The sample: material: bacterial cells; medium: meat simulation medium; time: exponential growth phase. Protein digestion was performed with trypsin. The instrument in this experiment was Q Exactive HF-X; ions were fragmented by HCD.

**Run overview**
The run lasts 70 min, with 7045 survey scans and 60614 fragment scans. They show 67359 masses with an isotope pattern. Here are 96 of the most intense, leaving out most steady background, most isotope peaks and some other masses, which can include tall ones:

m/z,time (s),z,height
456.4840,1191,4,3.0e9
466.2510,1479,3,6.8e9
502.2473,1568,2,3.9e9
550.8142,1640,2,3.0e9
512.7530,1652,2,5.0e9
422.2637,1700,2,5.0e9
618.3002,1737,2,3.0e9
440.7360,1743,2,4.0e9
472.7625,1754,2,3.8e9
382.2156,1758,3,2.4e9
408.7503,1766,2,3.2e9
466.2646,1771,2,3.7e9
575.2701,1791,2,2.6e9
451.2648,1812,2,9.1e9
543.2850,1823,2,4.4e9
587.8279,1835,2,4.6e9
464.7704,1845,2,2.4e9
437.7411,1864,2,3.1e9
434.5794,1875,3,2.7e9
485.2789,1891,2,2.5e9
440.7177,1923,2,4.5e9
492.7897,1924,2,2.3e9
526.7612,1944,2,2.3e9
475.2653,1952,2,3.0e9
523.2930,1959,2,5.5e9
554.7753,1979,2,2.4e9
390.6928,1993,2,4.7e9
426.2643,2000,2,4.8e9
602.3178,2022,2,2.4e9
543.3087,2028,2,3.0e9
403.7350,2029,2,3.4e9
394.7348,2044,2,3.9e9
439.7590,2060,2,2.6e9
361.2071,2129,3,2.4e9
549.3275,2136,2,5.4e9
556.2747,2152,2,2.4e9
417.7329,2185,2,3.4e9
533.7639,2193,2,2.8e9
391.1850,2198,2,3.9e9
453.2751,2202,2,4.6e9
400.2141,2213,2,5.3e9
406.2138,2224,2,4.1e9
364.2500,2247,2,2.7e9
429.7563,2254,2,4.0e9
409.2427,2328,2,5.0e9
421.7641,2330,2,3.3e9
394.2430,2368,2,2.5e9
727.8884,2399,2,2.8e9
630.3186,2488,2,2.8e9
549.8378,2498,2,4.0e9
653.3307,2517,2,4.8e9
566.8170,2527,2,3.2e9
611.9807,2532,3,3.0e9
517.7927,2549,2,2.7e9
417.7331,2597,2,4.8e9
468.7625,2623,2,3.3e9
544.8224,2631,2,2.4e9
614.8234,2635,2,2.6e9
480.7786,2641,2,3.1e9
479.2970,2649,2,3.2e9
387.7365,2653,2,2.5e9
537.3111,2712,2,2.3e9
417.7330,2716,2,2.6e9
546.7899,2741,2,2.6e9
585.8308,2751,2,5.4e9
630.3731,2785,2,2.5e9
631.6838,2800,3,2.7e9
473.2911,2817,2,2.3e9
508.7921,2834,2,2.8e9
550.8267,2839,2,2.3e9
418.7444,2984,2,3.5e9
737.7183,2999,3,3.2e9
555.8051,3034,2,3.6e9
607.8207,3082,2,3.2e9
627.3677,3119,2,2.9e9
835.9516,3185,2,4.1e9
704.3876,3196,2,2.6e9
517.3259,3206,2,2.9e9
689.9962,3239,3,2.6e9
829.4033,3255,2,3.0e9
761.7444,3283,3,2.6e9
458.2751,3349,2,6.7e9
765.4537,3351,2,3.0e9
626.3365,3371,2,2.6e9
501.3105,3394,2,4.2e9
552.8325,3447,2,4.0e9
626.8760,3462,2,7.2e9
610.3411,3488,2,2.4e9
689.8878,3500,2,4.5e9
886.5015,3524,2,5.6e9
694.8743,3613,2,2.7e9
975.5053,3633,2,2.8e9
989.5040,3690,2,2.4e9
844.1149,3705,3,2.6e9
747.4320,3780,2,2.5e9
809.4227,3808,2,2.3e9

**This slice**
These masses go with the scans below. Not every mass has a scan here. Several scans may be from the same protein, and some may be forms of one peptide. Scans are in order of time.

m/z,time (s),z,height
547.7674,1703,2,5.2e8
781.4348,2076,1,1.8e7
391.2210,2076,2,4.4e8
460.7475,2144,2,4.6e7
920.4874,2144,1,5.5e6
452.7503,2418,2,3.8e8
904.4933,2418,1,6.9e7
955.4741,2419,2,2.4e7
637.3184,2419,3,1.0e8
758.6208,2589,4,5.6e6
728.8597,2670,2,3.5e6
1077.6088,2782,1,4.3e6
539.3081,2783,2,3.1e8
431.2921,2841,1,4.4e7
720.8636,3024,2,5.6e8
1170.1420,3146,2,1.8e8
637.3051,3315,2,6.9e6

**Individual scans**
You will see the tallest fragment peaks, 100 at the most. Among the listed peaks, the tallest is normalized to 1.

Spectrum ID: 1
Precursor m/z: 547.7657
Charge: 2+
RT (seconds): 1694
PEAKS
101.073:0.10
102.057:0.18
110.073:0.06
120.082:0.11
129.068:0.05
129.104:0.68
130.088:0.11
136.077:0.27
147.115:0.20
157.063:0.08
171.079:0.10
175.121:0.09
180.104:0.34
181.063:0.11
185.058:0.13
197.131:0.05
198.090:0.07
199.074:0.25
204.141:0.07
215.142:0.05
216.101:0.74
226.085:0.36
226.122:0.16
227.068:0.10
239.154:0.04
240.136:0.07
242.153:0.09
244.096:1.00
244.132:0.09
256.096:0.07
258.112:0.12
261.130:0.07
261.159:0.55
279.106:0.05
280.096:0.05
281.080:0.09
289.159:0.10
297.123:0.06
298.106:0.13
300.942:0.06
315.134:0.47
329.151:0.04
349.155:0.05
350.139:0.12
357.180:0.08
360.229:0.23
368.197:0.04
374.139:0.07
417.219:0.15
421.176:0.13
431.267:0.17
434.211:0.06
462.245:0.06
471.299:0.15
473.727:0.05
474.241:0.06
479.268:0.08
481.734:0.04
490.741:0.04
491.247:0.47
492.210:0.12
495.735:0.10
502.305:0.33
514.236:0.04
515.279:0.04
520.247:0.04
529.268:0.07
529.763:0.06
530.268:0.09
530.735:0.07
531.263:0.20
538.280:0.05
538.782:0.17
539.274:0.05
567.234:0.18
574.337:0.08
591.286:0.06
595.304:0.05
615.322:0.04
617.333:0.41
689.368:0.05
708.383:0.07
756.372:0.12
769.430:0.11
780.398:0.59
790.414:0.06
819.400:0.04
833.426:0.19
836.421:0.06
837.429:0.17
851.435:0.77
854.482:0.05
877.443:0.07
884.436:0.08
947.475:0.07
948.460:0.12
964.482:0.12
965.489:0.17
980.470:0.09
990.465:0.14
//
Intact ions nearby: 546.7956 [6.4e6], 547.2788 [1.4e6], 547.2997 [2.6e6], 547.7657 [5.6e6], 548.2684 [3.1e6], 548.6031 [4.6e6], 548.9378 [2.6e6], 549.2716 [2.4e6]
Top hit: NEAYDAAVNK
Posterior probability: 99%
Protein: Oligopeptide ABC transporter, periplasmic oligopeptide-binding protein OppA (TC 3.A.1.5.1) (C122C_1639, A0A9Q3SX55)
Interpreted peaks:
b2	244.096
y8	851.435
a2	216.101
y1-18	129.104
y7	780.398
y2	261.159
b3	315.134
y6	617.333
b2-18	226.085
y5	502.305
Y immonium	136.077
y3	360.229
y1	147.115
y8-18	833.426
E immonium	102.057
y4	431.267
y8-18(2+)	417.219
b3-17	298.106
internal AYDA	421.176
internal AYD	350.139
internal DAA	258.112
y1-17	130.088
b2-17	227.068
internal AAV	242.153
y2-17	244.132
internal DAAV	357.180
b3-18	297.123
y9-18(2+)	481.734
y9(2+)	490.741
Apparently also in the isolation window: HNSNNLSSTDSQALR/3 at m/z 548.60, with y1 175.121, b5 567.234, y5 574.337, y6 689.368, y7 790.414, y8 877.443, y9 964.482

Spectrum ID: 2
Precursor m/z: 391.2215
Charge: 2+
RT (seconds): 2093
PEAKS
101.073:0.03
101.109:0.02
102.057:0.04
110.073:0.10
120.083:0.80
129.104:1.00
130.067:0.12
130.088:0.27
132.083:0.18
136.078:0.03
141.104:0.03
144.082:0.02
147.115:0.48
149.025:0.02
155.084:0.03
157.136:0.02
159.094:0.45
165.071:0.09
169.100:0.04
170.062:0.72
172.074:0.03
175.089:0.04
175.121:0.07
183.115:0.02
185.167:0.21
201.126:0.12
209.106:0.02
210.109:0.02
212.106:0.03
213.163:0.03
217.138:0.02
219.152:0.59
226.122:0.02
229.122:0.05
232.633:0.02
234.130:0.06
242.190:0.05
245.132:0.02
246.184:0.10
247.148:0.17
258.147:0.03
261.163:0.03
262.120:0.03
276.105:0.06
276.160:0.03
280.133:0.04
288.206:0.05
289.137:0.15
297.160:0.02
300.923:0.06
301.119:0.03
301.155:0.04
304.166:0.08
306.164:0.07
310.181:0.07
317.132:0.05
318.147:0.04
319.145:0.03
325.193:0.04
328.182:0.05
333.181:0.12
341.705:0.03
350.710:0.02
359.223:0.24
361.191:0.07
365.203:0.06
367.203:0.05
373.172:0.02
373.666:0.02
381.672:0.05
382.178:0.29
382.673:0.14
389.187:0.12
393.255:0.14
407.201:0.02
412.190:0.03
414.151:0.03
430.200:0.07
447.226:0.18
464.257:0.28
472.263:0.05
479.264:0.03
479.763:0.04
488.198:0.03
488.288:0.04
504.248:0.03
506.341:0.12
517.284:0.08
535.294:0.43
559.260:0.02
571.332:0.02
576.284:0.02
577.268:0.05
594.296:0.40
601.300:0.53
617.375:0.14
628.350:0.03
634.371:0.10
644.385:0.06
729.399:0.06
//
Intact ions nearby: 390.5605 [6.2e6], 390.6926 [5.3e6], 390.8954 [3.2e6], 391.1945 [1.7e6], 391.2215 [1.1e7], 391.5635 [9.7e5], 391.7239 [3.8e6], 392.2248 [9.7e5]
Top hit: FVAPGYK
Posterior probability: 98%
Protein: Oligopeptide ABC transporter, periplasmic oligopeptide-binding protein OppA (TC 3.A.1.5.1) (C122C_1639, A0A9Q3SX55)
Interpreted peaks:
y1-18	129.104
F immonium	120.083
a2	219.152
y1	147.115
y5	535.294
y4	464.257
y1-17	130.088
y4-17	447.226
b2	247.148
internal APGY	389.187
y6	634.371
y2	310.181
y3	367.203
b5	472.263
internal PGY	318.147
internal VAPG	325.193
Y immonium	136.078
y4(2+)	232.633
internal APG	226.122
K immonium	101.109

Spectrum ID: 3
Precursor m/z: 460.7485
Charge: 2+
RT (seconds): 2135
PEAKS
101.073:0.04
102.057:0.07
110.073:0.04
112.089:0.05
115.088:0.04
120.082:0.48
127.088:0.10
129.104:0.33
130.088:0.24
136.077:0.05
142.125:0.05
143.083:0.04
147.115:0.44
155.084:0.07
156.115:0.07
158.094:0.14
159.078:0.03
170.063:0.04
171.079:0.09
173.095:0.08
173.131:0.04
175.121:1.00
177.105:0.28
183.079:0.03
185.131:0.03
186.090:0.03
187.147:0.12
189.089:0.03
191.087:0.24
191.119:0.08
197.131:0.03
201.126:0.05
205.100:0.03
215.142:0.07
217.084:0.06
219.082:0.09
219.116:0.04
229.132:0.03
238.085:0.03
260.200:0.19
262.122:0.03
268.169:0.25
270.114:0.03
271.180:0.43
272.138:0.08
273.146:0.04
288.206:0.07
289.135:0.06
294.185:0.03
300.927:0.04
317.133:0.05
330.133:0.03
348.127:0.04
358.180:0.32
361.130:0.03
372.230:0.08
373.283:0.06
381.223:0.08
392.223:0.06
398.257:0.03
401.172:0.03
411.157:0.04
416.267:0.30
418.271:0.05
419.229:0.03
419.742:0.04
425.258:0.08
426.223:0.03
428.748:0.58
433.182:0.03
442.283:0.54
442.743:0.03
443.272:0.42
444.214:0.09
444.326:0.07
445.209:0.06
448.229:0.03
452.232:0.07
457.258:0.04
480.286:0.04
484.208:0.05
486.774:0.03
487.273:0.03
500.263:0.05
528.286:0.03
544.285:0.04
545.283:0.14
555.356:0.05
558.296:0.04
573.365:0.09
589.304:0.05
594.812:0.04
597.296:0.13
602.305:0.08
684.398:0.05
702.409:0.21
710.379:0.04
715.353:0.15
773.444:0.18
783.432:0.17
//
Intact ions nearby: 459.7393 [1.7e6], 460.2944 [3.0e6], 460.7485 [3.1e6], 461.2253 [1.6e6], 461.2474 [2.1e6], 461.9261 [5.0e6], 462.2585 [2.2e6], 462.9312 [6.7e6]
Top hit: M[Oxidation]AEEALLK
Posterior probability: 99%
Protein: Oligopeptide ABC transporter, periplasmic oligopeptide-binding protein OppA (TC 3.A.1.5.1) (C122C_1639, A0A9Q3SX55)
Interpreted peaks:
precursor-64(2+)	428.748
y1	147.115
y1-18	129.104
a2	191.087
y1-17	130.088
y6	702.409
y2	260.200
y7	773.444
b6-64	597.296
y5	573.365
b2	219.082
b2-64	155.084
E immonium	102.057
precursor-17(2+)	452.232
y4	444.326
y3	373.283
y6-18	684.398
b5-64	484.208
y5-18	555.356
b7-64	710.379
b3	348.127

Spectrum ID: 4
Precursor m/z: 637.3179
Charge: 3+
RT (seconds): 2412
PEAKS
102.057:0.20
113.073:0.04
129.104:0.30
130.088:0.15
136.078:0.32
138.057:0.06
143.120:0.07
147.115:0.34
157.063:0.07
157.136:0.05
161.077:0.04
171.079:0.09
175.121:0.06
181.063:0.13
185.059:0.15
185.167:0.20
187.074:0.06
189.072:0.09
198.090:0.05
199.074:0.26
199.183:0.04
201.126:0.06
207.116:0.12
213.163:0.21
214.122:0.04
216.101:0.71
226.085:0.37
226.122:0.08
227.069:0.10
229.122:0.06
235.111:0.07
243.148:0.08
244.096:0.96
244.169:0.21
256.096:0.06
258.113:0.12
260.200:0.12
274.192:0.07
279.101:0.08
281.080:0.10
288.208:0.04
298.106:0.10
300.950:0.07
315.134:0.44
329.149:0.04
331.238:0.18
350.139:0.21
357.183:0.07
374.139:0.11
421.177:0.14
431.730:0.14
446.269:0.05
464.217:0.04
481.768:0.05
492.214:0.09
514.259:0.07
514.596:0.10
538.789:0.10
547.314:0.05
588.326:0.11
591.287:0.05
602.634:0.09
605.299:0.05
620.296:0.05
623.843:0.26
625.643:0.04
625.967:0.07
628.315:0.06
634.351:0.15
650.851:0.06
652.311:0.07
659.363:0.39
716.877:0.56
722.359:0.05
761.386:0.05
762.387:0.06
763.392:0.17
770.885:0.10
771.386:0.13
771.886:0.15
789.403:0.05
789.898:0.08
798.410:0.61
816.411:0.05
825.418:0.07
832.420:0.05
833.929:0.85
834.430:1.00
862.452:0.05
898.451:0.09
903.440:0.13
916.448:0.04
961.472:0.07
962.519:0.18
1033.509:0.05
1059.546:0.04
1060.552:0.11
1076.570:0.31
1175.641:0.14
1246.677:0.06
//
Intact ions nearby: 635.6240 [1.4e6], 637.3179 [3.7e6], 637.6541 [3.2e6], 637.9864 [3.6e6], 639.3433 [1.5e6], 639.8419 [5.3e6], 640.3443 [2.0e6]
Relative to scan 1, the neutral mass is about 815.42 Da heavier. Recurring here: that scan's b2, b3 and y1. Shifted by that mass, divided by the ion's charge: scan 1's y2 to 1076.570 (y10 here), y3 to 1175.641 (y11 here), y4 to 1246.677 (y12 here), y9(2+) to 898.451 (y17(2+) here).
Top hit: NEAYDAAVNKAESTDALK
Posterior probability: 99%
Protein: Oligopeptide ABC transporter, periplasmic oligopeptide-binding protein OppA (TC 3.A.1.5.1) (C122C_1639, A0A9Q3SX55)
Interpreted peaks:
y8	834.430
b2	244.096
y16(2+)	833.929
a2	216.101
y15(2+)	798.410
y14(2+)	716.877
b3	315.134
y13(2+)	659.363
b2-18	226.085
y1	147.115
Y immonium	136.078
y10	1076.570
y1-18	129.104
y12(2+)	623.843
internal AYD	350.139
E immonium	102.057
y9	962.519
y3	331.238
y7	763.392
y6	634.351
y1-17	130.088
y11	1175.641
internal AYDA	421.177
y2	260.200
internal DAA	258.113
internal AY-28	207.116
y11(2+)	588.326
b3-17	298.106
b2-17	227.069
y10(2+)	538.789
y17(2+)	898.451
internal YD	279.101
y15-17(2+)	789.898
internal NK	243.148
internal AY	235.111
internal DAAV	357.183
y16-17(2+)	825.418
internal DA	187.074
y12	1246.677
y13-17(2+)	650.851
y9(2+)	481.768
y15-18(2+)	789.403
y5	547.314
y4	446.269
internal VN	214.122
y10-17	1059.546

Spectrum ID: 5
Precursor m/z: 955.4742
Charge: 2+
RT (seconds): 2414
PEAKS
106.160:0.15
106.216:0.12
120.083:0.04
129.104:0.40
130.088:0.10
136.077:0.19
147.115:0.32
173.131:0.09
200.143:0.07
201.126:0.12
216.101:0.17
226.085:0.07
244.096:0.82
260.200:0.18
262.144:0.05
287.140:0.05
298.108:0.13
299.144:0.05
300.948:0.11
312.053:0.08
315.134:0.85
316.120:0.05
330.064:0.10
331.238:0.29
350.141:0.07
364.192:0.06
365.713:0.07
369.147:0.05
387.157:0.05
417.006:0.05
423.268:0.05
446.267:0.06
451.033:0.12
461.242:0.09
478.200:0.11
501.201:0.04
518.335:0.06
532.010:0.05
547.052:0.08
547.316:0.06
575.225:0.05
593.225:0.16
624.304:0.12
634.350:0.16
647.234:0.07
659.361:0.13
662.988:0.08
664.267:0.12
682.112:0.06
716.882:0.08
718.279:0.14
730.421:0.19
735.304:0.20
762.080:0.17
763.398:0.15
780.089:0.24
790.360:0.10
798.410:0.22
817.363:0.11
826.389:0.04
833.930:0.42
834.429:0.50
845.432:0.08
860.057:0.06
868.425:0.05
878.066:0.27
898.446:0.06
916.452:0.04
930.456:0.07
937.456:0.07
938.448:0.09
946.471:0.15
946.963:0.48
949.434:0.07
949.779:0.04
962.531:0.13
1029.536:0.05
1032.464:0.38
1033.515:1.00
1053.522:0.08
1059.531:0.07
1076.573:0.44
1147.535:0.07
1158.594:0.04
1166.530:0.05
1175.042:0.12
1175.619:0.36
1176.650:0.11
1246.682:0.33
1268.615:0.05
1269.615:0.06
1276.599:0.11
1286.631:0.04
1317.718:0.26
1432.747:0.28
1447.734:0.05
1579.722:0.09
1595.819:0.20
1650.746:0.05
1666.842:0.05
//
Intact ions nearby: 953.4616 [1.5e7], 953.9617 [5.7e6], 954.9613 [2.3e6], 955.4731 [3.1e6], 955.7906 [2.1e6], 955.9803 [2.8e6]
The same neutral mass as scan 4, in a different charge state and at about the same time. The peaks in common include that scan's y9, y10, y12, y13(2+), y14(2+), y15(2+), y16(2+) and y17(2+).
Top hit: NEAYDAAVNKAESTDALK
Posterior probability: 99%
Protein: Oligopeptide ABC transporter, periplasmic oligopeptide-binding protein OppA (TC 3.A.1.5.1) (C122C_1639, A0A9Q3SX55)
Interpreted peaks:
b3	315.134
b2	244.096
y8	834.429
precursor-17(2+)	946.963
y10	1076.573
y16(2+)	833.930
y1-18	129.104
y12	1246.682
y1	147.115
y3	331.238
y14	1432.747
y13	1317.718
y15(2+)	798.410
y15	1595.819
b7	735.304
Y immonium	136.077
y2	260.200
a2	216.101
y6	634.350
b5	593.225
y7	763.398
precursor-18(2+)	946.471
b7-17	718.279
y13(2+)	659.361
b3-17	298.108
y9	962.531
b6	664.267
b4	478.200
b12	1276.599
b16-17(2+)	817.363
b15(2+)	790.360
y1-17	130.088
b15	1579.722
y14(2+)	716.882
b2-18	226.085
internal AYD	350.141
internal KA	200.143
b6-17	647.234
y17(2+)	898.446
y5	547.316
y4	446.267
b16	1650.746
y16	1666.842
a3	287.140

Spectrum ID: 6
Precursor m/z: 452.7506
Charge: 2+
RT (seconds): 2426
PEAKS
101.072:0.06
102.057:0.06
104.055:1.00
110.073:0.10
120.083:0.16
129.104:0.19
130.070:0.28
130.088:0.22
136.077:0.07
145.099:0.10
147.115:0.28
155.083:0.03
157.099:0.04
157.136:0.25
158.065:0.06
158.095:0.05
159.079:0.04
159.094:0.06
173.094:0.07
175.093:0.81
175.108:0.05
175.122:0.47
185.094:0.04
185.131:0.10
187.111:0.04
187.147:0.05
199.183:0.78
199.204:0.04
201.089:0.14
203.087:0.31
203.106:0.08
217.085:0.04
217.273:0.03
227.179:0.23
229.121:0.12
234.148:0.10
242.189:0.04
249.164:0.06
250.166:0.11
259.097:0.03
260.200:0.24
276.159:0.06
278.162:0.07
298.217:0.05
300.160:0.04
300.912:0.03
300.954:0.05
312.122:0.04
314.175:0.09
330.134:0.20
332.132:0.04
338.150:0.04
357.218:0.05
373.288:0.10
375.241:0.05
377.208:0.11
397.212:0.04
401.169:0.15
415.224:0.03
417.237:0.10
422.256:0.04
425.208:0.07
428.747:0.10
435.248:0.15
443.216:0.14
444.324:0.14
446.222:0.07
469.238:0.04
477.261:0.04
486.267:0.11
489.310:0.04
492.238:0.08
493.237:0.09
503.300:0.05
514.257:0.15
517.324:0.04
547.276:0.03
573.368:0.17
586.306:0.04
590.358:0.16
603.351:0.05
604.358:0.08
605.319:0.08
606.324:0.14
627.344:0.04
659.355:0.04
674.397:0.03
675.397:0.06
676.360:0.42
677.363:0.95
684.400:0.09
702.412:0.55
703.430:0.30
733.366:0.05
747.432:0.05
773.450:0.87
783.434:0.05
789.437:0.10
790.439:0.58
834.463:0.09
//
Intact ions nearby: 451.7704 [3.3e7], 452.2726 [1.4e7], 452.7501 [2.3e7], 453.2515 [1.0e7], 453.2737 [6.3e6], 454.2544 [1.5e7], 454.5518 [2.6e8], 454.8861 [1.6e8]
Relative to scan 3, this peptide measures about 16.00 Da lighter. Recurring here: scan 3's y1, y2, y3, y4, y5, y6 and y7. Shifted by that mass: that scan's b2 to 203.087, b3 to 332.132.
Top hit: MAEEALLK
Posterior probability: 99%
Protein: Oligopeptide ABC transporter, periplasmic oligopeptide-binding protein OppA (TC 3.A.1.5.1) (C122C_1639, A0A9Q3SX55)
Interpreted peaks:
M immonium	104.055
y7	773.450
a2	175.093
y6	702.412
b2	203.087
y1	147.115
y2	260.200
y1-17	130.088
internal AEE	330.134
y1-18	129.104
y5	573.368
internal AEEA	401.169
y4	444.324
internal EEAL	443.216
y3	373.288
y6-18	684.400
internal EAL	314.175
E immonium	102.057
internal AEE-18	312.122
b3	332.132
y2-18	242.189
Apparently also in the isolation window: ILALDTEK/2 at m/z 451.77, with b2 227.179, y2 276.159, b3 298.217, y3 377.208, y4 492.238, y5 605.319, y6 676.360

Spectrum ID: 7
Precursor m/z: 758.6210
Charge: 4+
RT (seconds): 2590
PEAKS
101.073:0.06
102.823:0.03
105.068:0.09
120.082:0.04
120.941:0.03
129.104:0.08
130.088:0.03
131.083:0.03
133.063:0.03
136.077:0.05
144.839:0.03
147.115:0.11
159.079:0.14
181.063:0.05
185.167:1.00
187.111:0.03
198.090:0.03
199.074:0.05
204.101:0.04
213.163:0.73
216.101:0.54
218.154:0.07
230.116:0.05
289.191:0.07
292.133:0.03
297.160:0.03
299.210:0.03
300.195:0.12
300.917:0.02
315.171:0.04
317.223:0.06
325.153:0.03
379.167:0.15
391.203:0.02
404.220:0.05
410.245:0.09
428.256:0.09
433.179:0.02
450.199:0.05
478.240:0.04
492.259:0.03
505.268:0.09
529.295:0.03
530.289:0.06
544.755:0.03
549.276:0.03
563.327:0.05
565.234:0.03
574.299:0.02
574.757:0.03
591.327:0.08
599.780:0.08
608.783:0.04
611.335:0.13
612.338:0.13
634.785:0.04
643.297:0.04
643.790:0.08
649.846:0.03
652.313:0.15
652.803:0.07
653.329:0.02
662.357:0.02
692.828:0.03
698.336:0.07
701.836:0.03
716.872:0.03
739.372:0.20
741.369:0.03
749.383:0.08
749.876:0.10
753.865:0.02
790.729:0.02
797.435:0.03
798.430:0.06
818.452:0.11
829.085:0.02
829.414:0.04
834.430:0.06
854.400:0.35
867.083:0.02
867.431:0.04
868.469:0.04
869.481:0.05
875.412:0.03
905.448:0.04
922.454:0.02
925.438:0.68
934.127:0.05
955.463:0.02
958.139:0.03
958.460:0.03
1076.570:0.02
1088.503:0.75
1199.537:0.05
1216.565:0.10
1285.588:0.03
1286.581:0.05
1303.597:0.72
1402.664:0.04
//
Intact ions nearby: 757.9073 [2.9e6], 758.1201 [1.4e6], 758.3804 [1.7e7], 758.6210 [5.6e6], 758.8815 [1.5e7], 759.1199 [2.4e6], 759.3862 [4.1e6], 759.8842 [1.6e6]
Top hit: TGASNNN[Deamidated]GQFKNEAYDAAVNKAESTDALK picked at isotope +2
Posterior probability: 45%
Alternative assignments: TGASNN[Deamidated]NGQFKNEAYDAAVNKAESTDALK picked at isotope +2 (10%); TGASN[Deamidated]NNGQFKNEAYDAAVNKAESTDALK picked at isotope +2 (10%); TGASNNNGQFKNEAYDAAVNKAESTDALK picked at isotope +3 (10%)
Either deamidation, or the instrument picked a heavier isotope.
Protein: Oligopeptide ABC transporter, periplasmic oligopeptide-binding protein OppA (TC 3.A.1.5.1) (C122C_1639, A0A9Q3SX55), if the peptide is right
Interpreted peaks for the leading candidate:
b2	159.079
y1	147.115
b12-18	1216.565
y4-18	428.256
y1-18	129.104
y8	834.430
y5-17	530.289
Q immonium	101.073
b3	230.116
y26(3+)	934.127
Y immonium	136.077
y14(3+)	478.240
y23(3+)+i	829.414
b12-18(2+)	608.783
F immonium	120.082
y1-17	130.088
a2	131.083
y5-18	529.295
y14(2+)	716.872
precursor-17(4+)	753.865
y23(3+)	829.085
y10	1076.570
y24(3+)	867.083
y18(2+)	955.463
y22(3+)	790.729

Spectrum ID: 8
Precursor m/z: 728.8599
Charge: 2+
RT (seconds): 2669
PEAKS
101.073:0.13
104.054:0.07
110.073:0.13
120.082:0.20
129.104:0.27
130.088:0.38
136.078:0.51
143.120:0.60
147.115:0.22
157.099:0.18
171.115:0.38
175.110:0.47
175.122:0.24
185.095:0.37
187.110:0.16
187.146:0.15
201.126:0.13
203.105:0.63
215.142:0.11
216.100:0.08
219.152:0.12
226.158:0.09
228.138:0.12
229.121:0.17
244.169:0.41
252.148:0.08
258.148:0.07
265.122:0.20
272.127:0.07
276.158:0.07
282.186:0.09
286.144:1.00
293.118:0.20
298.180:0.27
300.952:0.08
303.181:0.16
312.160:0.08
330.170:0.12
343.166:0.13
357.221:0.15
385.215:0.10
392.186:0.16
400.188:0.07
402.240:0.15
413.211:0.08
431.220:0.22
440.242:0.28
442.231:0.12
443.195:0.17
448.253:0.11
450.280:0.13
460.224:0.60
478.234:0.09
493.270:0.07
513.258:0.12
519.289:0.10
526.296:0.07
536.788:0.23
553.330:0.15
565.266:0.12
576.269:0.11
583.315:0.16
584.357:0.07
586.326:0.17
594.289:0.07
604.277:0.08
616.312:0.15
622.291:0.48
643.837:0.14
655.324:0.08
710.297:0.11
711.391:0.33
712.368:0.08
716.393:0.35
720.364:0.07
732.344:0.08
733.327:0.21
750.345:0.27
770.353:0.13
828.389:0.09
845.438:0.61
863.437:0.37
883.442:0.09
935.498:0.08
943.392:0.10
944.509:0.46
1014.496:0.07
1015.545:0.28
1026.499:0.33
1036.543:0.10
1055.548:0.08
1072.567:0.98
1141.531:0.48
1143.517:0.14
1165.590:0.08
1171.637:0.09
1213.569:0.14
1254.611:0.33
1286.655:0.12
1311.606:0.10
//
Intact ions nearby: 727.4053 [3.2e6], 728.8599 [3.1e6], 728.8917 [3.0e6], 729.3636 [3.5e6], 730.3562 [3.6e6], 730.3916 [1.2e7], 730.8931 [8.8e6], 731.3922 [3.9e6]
Top hit: TTLDYLQGSW[Oxidation]EK
Posterior probability: 90%
Protein: Oligopeptide ABC transporter, periplasmic oligopeptide-binding protein OppA (TC 3.A.1.5.1) (C122C_1639, A0A9Q3SX55)
Interpreted peaks:
b2	203.105
y7-18	845.438
y3-18	460.224
Y immonium	136.078
y9	1141.531
y5	622.291
a2	175.110
y1-17	130.088
y7	863.437
b2-18	185.095
y10	1254.611
y8	1026.499
y6	750.345
b3-18	298.180
y1-18	129.104
b4	431.220
y1	147.115
y6-17	733.327
internal LDY	392.186
Q immonium	101.073
y4	565.266
internal TLD	330.170
b5-18	576.269
y3	478.234
y6-18	732.344
internal TLD-18	312.160
b4-18	413.211
y5-18	604.277
y2-18	258.148
y2	276.158
b5	594.289

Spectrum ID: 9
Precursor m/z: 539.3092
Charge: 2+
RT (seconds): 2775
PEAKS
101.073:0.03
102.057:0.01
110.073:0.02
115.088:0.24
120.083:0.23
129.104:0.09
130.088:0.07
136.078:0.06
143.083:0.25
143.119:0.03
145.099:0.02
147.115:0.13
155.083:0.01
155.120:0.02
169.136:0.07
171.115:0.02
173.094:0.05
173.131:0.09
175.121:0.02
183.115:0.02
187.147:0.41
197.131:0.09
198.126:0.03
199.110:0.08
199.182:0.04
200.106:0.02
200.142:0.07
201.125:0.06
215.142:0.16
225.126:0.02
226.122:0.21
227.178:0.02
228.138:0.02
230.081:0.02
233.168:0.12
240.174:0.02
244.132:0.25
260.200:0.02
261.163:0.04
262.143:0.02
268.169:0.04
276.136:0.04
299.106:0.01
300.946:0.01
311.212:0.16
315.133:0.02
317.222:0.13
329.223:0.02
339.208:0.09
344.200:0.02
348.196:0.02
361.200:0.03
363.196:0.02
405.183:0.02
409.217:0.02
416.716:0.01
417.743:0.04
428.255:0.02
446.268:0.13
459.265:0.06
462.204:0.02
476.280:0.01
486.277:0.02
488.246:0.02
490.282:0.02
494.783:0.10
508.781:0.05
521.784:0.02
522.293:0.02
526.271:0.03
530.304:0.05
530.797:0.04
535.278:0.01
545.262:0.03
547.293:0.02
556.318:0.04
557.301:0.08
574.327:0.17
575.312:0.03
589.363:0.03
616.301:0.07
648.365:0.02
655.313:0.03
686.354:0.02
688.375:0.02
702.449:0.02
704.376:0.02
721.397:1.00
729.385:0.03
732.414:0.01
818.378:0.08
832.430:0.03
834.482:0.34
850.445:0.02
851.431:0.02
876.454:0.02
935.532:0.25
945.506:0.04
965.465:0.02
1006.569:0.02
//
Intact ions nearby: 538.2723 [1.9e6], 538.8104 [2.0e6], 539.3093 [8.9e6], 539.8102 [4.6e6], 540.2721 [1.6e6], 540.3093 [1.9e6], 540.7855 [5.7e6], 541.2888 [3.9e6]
Top hit: AATLFQEGLK
Posterior probability: 99%
Protein: Oligopeptide ABC transporter, periplasmic oligopeptide-binding protein OppA (TC 3.A.1.5.1) (C122C_1639, A0A9Q3SX55)
Interpreted peaks:
y6	721.397
internal TL-28	187.147
y7	834.482
b3	244.132
b2	143.083
y8	935.532
a2	115.088
F immonium	120.083
b3-18	226.122
y5	574.327
internal TL	215.142
y3	317.222
y4	446.268
y1	147.115
internal LF-28	233.168
y9-18(2+)	494.783
internal TL-18	197.131
y1-18	129.104
b4-18	339.208
y5-17	557.301
y1-17	130.088
y8-18(2+)	459.265
precursor-18(2+)	530.304
internal AT	173.094
precursor-17(2+)	530.797
internal LF	261.163
internal FQ	276.136
y5-18	556.318
y7(2+)	417.743
internal GL-28	143.119
y6(2+)	361.200
Q immonium	101.073
y2	260.200
y4-18	428.255
internal FQEG	462.204
internal GL	171.115
internal AT-28	145.099
y9	1006.569
b5-18	486.277
internal FQE	405.183
internal QEG	315.133
y6-17	704.376
internal AT-18	155.083
E immonium	102.057

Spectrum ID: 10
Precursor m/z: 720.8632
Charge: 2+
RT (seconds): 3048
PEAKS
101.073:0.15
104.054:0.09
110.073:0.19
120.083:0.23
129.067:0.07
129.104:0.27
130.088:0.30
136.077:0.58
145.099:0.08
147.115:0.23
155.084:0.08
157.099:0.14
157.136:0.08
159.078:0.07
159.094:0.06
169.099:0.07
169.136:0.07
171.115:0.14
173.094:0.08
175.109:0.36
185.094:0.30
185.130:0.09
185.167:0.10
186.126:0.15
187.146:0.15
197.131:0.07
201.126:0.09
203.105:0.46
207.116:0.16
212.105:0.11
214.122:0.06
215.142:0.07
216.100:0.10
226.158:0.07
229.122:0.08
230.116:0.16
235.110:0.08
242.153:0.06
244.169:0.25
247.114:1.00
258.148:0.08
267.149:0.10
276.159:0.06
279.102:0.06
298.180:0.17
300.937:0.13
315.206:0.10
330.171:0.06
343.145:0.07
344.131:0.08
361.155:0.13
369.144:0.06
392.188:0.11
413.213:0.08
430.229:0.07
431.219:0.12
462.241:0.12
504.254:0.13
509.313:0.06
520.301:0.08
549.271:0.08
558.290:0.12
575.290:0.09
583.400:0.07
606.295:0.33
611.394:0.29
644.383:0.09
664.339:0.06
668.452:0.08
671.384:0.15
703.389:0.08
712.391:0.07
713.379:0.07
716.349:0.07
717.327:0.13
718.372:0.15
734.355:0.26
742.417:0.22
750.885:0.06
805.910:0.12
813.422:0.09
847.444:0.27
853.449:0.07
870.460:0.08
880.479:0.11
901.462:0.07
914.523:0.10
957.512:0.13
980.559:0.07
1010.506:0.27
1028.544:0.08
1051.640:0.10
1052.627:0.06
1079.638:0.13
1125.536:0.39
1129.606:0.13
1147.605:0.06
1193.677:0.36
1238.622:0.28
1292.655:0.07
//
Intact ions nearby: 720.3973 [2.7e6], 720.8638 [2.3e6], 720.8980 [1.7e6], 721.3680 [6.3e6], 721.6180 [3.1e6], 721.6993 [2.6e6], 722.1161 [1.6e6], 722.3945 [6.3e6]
Compared with scan 8, the neutral mass is about 15.99 Da lighter. The peaks in common include scan 8's b2, b4, y1 and y2. Shifted by that mass: that scan's y3 to 462.241, y4 to 549.271, y5 to 606.295, y6 to 734.355, y7 to 847.444.
Top hit: TTLDYLQGSWEK
Posterior probability: 99%
Protein: Oligopeptide ABC transporter, periplasmic oligopeptide-binding protein OppA (TC 3.A.1.5.1) (C122C_1639, A0A9Q3SX55)
Interpreted peaks:
Y immonium	136.077
b2	203.105
y9	1125.536
a2	175.109
y5	606.295
y1-17	130.088
b2-18	185.094
y10	1238.622
y8	1010.506
y1-18	129.104
y7	847.444
y6	734.355
y1	147.115
b3-18	298.180
Q immonium	101.073
y6-17	717.327
b4	431.219
y3	462.241
internal LDY	392.188
b4-18	413.213
y2-18	258.148
y4	549.271
y6-18	716.349
internal TLD	330.171
y2	276.159
W immonium	159.094
Apparently also in the isolation window: AGTMTTVHAYTASQALQDAPK/3 at m/z 721.37, with b2 129.067, b3 230.116, y2 244.169, y3 315.206, y6 671.384, y7 742.417, y9 957.512, y10 1028.544, y11 1129.606

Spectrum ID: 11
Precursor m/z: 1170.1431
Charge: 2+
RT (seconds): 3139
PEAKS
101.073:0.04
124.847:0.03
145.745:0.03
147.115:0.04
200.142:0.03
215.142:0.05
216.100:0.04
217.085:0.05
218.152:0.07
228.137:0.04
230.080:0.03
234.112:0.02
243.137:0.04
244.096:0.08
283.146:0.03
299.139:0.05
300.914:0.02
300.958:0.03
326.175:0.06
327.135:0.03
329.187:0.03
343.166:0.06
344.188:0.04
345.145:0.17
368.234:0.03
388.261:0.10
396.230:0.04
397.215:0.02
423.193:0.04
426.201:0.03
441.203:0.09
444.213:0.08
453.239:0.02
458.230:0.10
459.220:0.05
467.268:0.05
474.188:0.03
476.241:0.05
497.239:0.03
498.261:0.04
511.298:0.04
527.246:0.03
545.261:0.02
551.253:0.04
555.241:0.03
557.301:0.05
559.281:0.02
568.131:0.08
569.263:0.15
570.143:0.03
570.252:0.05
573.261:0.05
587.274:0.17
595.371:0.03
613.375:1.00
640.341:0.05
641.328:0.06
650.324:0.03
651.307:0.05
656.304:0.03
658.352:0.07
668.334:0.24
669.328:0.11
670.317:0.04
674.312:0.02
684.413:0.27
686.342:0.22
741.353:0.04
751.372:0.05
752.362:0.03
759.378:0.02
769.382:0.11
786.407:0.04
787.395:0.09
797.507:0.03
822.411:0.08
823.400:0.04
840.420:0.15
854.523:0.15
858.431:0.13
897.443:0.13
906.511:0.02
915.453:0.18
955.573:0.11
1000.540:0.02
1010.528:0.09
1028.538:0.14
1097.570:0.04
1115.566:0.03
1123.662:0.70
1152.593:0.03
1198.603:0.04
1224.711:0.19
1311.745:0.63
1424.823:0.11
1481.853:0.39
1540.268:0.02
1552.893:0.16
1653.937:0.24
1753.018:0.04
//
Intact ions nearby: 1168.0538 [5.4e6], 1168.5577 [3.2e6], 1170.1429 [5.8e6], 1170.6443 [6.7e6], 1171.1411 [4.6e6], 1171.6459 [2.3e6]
Top hit: ELTDQVTAGISTPATGLAPQGLAK
Posterior probability: 99%
Protein: Oligopeptide ABC transporter, periplasmic oligopeptide-binding protein OppA (TC 3.A.1.5.1) (C122C_1639, A0A9Q3SX55)
Interpreted peaks:
y6	613.375
y12	1123.662
y14	1311.745
y16	1481.853
y7	684.413
y18	1653.937
b6-18	668.334
b6	686.342
y13	1224.711
b9	915.453
internal TDQ	345.145
b5	587.274
y17	1552.893
b5-18	569.263
b8-18	840.420
y9	854.523
b10	1028.538
b8	858.431
b9-18	897.443
b7-18	769.382
y10	955.573
y15	1424.823
y4	388.261
internal LTDQ	458.230
b7	787.395
b4-18	441.203
b10-18	1010.528
internal TDQV	444.213
internal DQ	244.096
a6	658.352
y2	218.152
internal DQV	343.166
b3-18	326.175
a2	215.142
b5-17	570.252
internal PQGLA	467.268
internal TD	217.085
b12-18	1198.603
b2	243.137
internal DQ-28	216.100
internal PQGL	396.230
y19	1753.018
b11-18	1097.570
Q immonium	101.073
y1	147.115
b3	344.188
internal QV	228.137
internal PATGLA	511.298
internal QVT	329.187
internal TDQ-18	327.135
internal PQG	283.146
b11	1115.566
y2-18	200.142
a5	559.281
a10	1000.540

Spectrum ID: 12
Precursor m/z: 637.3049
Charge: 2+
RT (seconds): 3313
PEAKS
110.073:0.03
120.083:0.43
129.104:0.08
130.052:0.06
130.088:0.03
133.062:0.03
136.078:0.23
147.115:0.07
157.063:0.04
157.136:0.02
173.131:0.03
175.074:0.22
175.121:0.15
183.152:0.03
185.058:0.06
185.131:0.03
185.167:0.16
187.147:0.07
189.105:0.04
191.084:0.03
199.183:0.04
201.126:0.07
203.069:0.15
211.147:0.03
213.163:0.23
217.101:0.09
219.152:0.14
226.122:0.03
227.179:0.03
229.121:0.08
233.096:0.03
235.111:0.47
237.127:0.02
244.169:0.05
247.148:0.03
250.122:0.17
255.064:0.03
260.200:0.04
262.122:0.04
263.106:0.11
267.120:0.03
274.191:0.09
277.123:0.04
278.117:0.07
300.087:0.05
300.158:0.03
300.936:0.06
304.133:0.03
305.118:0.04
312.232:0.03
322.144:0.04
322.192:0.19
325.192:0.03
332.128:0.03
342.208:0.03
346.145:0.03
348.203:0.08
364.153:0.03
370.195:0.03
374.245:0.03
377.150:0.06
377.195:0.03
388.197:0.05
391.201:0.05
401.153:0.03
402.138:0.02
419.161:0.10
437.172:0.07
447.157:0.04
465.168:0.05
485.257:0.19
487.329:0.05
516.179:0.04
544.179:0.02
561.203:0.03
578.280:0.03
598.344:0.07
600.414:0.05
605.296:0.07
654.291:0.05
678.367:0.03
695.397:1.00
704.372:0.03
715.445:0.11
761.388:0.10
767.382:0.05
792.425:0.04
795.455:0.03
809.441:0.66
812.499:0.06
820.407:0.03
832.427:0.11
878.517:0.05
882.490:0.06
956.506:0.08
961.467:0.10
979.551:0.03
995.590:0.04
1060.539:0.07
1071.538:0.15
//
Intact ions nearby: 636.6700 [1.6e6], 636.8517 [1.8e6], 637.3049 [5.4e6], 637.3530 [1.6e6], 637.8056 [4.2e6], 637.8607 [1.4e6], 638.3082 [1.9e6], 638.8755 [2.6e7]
Top hit: DSN[Deamidated]FNPLYFR
Posterior probability: 99%
Protein: Oligopeptide ABC transporter, periplasmic oligopeptide-binding protein OppA (TC 3.A.1.5.1) (C122C_1639, A0A9Q3SX55)
Interpreted peaks:
y5	695.397
y6	809.441
internal N[Deamidated]F-28	235.111
F immonium	120.083
Y immonium	136.078
a2	175.074
y2	322.192
y3	485.257
y8	1071.538
b2	203.069
y1	175.121
internal N[Deamidated]F	263.106
y5(2+)	348.203
y7	956.506
a4	437.172
y4	598.344
b2-18	185.058
internal N[Deamidated]FN	377.150
b3-18	300.087
b4	465.168
b4-18	447.157
internal FN	262.122
y5-17	678.367
b5-18	561.203
internal PL	211.147
internal PL-28	183.152
internal NPL	325.192

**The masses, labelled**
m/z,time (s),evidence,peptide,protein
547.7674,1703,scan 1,NEAYDAAVNK,"Oligopeptide ABC transporter, periplasmic oligopeptide-binding protein OppA (TC 3.A.1.5.1) (A0A9Q3SX55)"
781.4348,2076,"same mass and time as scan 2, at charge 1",FVAPGYK,"Oligopeptide ABC transporter, periplasmic oligopeptide-binding protein OppA (TC 3.A.1.5.1) (A0A9Q3SX55)"
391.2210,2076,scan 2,FVAPGYK,"Oligopeptide ABC transporter, periplasmic oligopeptide-binding protein OppA (TC 3.A.1.5.1) (A0A9Q3SX55)"
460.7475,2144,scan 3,M[Oxidation]AEEALLK,"Oligopeptide ABC transporter, periplasmic oligopeptide-binding protein OppA (TC 3.A.1.5.1) (A0A9Q3SX55)"
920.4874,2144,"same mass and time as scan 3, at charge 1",M[Oxidation]AEEALLK,"Oligopeptide ABC transporter, periplasmic oligopeptide-binding protein OppA (TC 3.A.1.5.1) (A0A9Q3SX55)"
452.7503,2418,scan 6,MAEEALLK,"Oligopeptide ABC transporter, periplasmic oligopeptide-binding protein OppA (TC 3.A.1.5.1) (A0A9Q3SX55)"
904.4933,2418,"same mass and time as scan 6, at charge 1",MAEEALLK,"Oligopeptide ABC transporter, periplasmic oligopeptide-binding protein OppA (TC 3.A.1.5.1) (A0A9Q3SX55)"
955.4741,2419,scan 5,NEAYDAAVNKAESTDALK,"Oligopeptide ABC transporter, periplasmic oligopeptide-binding protein OppA (TC 3.A.1.5.1) (A0A9Q3SX55)"
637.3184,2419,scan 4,NEAYDAAVNKAESTDALK,"Oligopeptide ABC transporter, periplasmic oligopeptide-binding protein OppA (TC 3.A.1.5.1) (A0A9Q3SX55)"
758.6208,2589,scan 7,TGASNNN[Deamidated]GQFKNEAYDAAVNKAESTDALK picked at isotope +2 (only a guess),"Oligopeptide ABC transporter, periplasmic oligopeptide-binding protein OppA (TC 3.A.1.5.1) (A0A9Q3SX55), if the peptide is right"
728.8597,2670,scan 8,TTLDYLQGSW[Oxidation]EK,"Oligopeptide ABC transporter, periplasmic oligopeptide-binding protein OppA (TC 3.A.1.5.1) (A0A9Q3SX55)"
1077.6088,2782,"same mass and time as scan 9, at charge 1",AATLFQEGLK,"Oligopeptide ABC transporter, periplasmic oligopeptide-binding protein OppA (TC 3.A.1.5.1) (A0A9Q3SX55)"
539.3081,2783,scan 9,AATLFQEGLK,"Oligopeptide ABC transporter, periplasmic oligopeptide-binding protein OppA (TC 3.A.1.5.1) (A0A9Q3SX55)"
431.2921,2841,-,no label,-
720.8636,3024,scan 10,TTLDYLQGSWEK,"Oligopeptide ABC transporter, periplasmic oligopeptide-binding protein OppA (TC 3.A.1.5.1) (A0A9Q3SX55)"
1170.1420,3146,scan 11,ELTDQVTAGISTPATGLAPQGLAK,"Oligopeptide ABC transporter, periplasmic oligopeptide-binding protein OppA (TC 3.A.1.5.1) (A0A9Q3SX55)"
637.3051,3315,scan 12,DSN[Deamidated]FNPLYFR,"Oligopeptide ABC transporter, periplasmic oligopeptide-binding protein OppA (TC 3.A.1.5.1) (A0A9Q3SX55)"

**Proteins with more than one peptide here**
- Scans 1, 2, 3, 4, 5, 6, 8, 9, 10, 11 and 12: 8 peptides of Oligopeptide ABC transporter, periplasmic oligopeptide-binding protein OppA (TC 3.A.1.5.1) (C122C_1639, A0A9Q3SX55). These scans cover residues 324-347, 357-363, 369-378, 400-411, 471-488 and 498-515 of its 545 residues. Scan 7 may belong here too.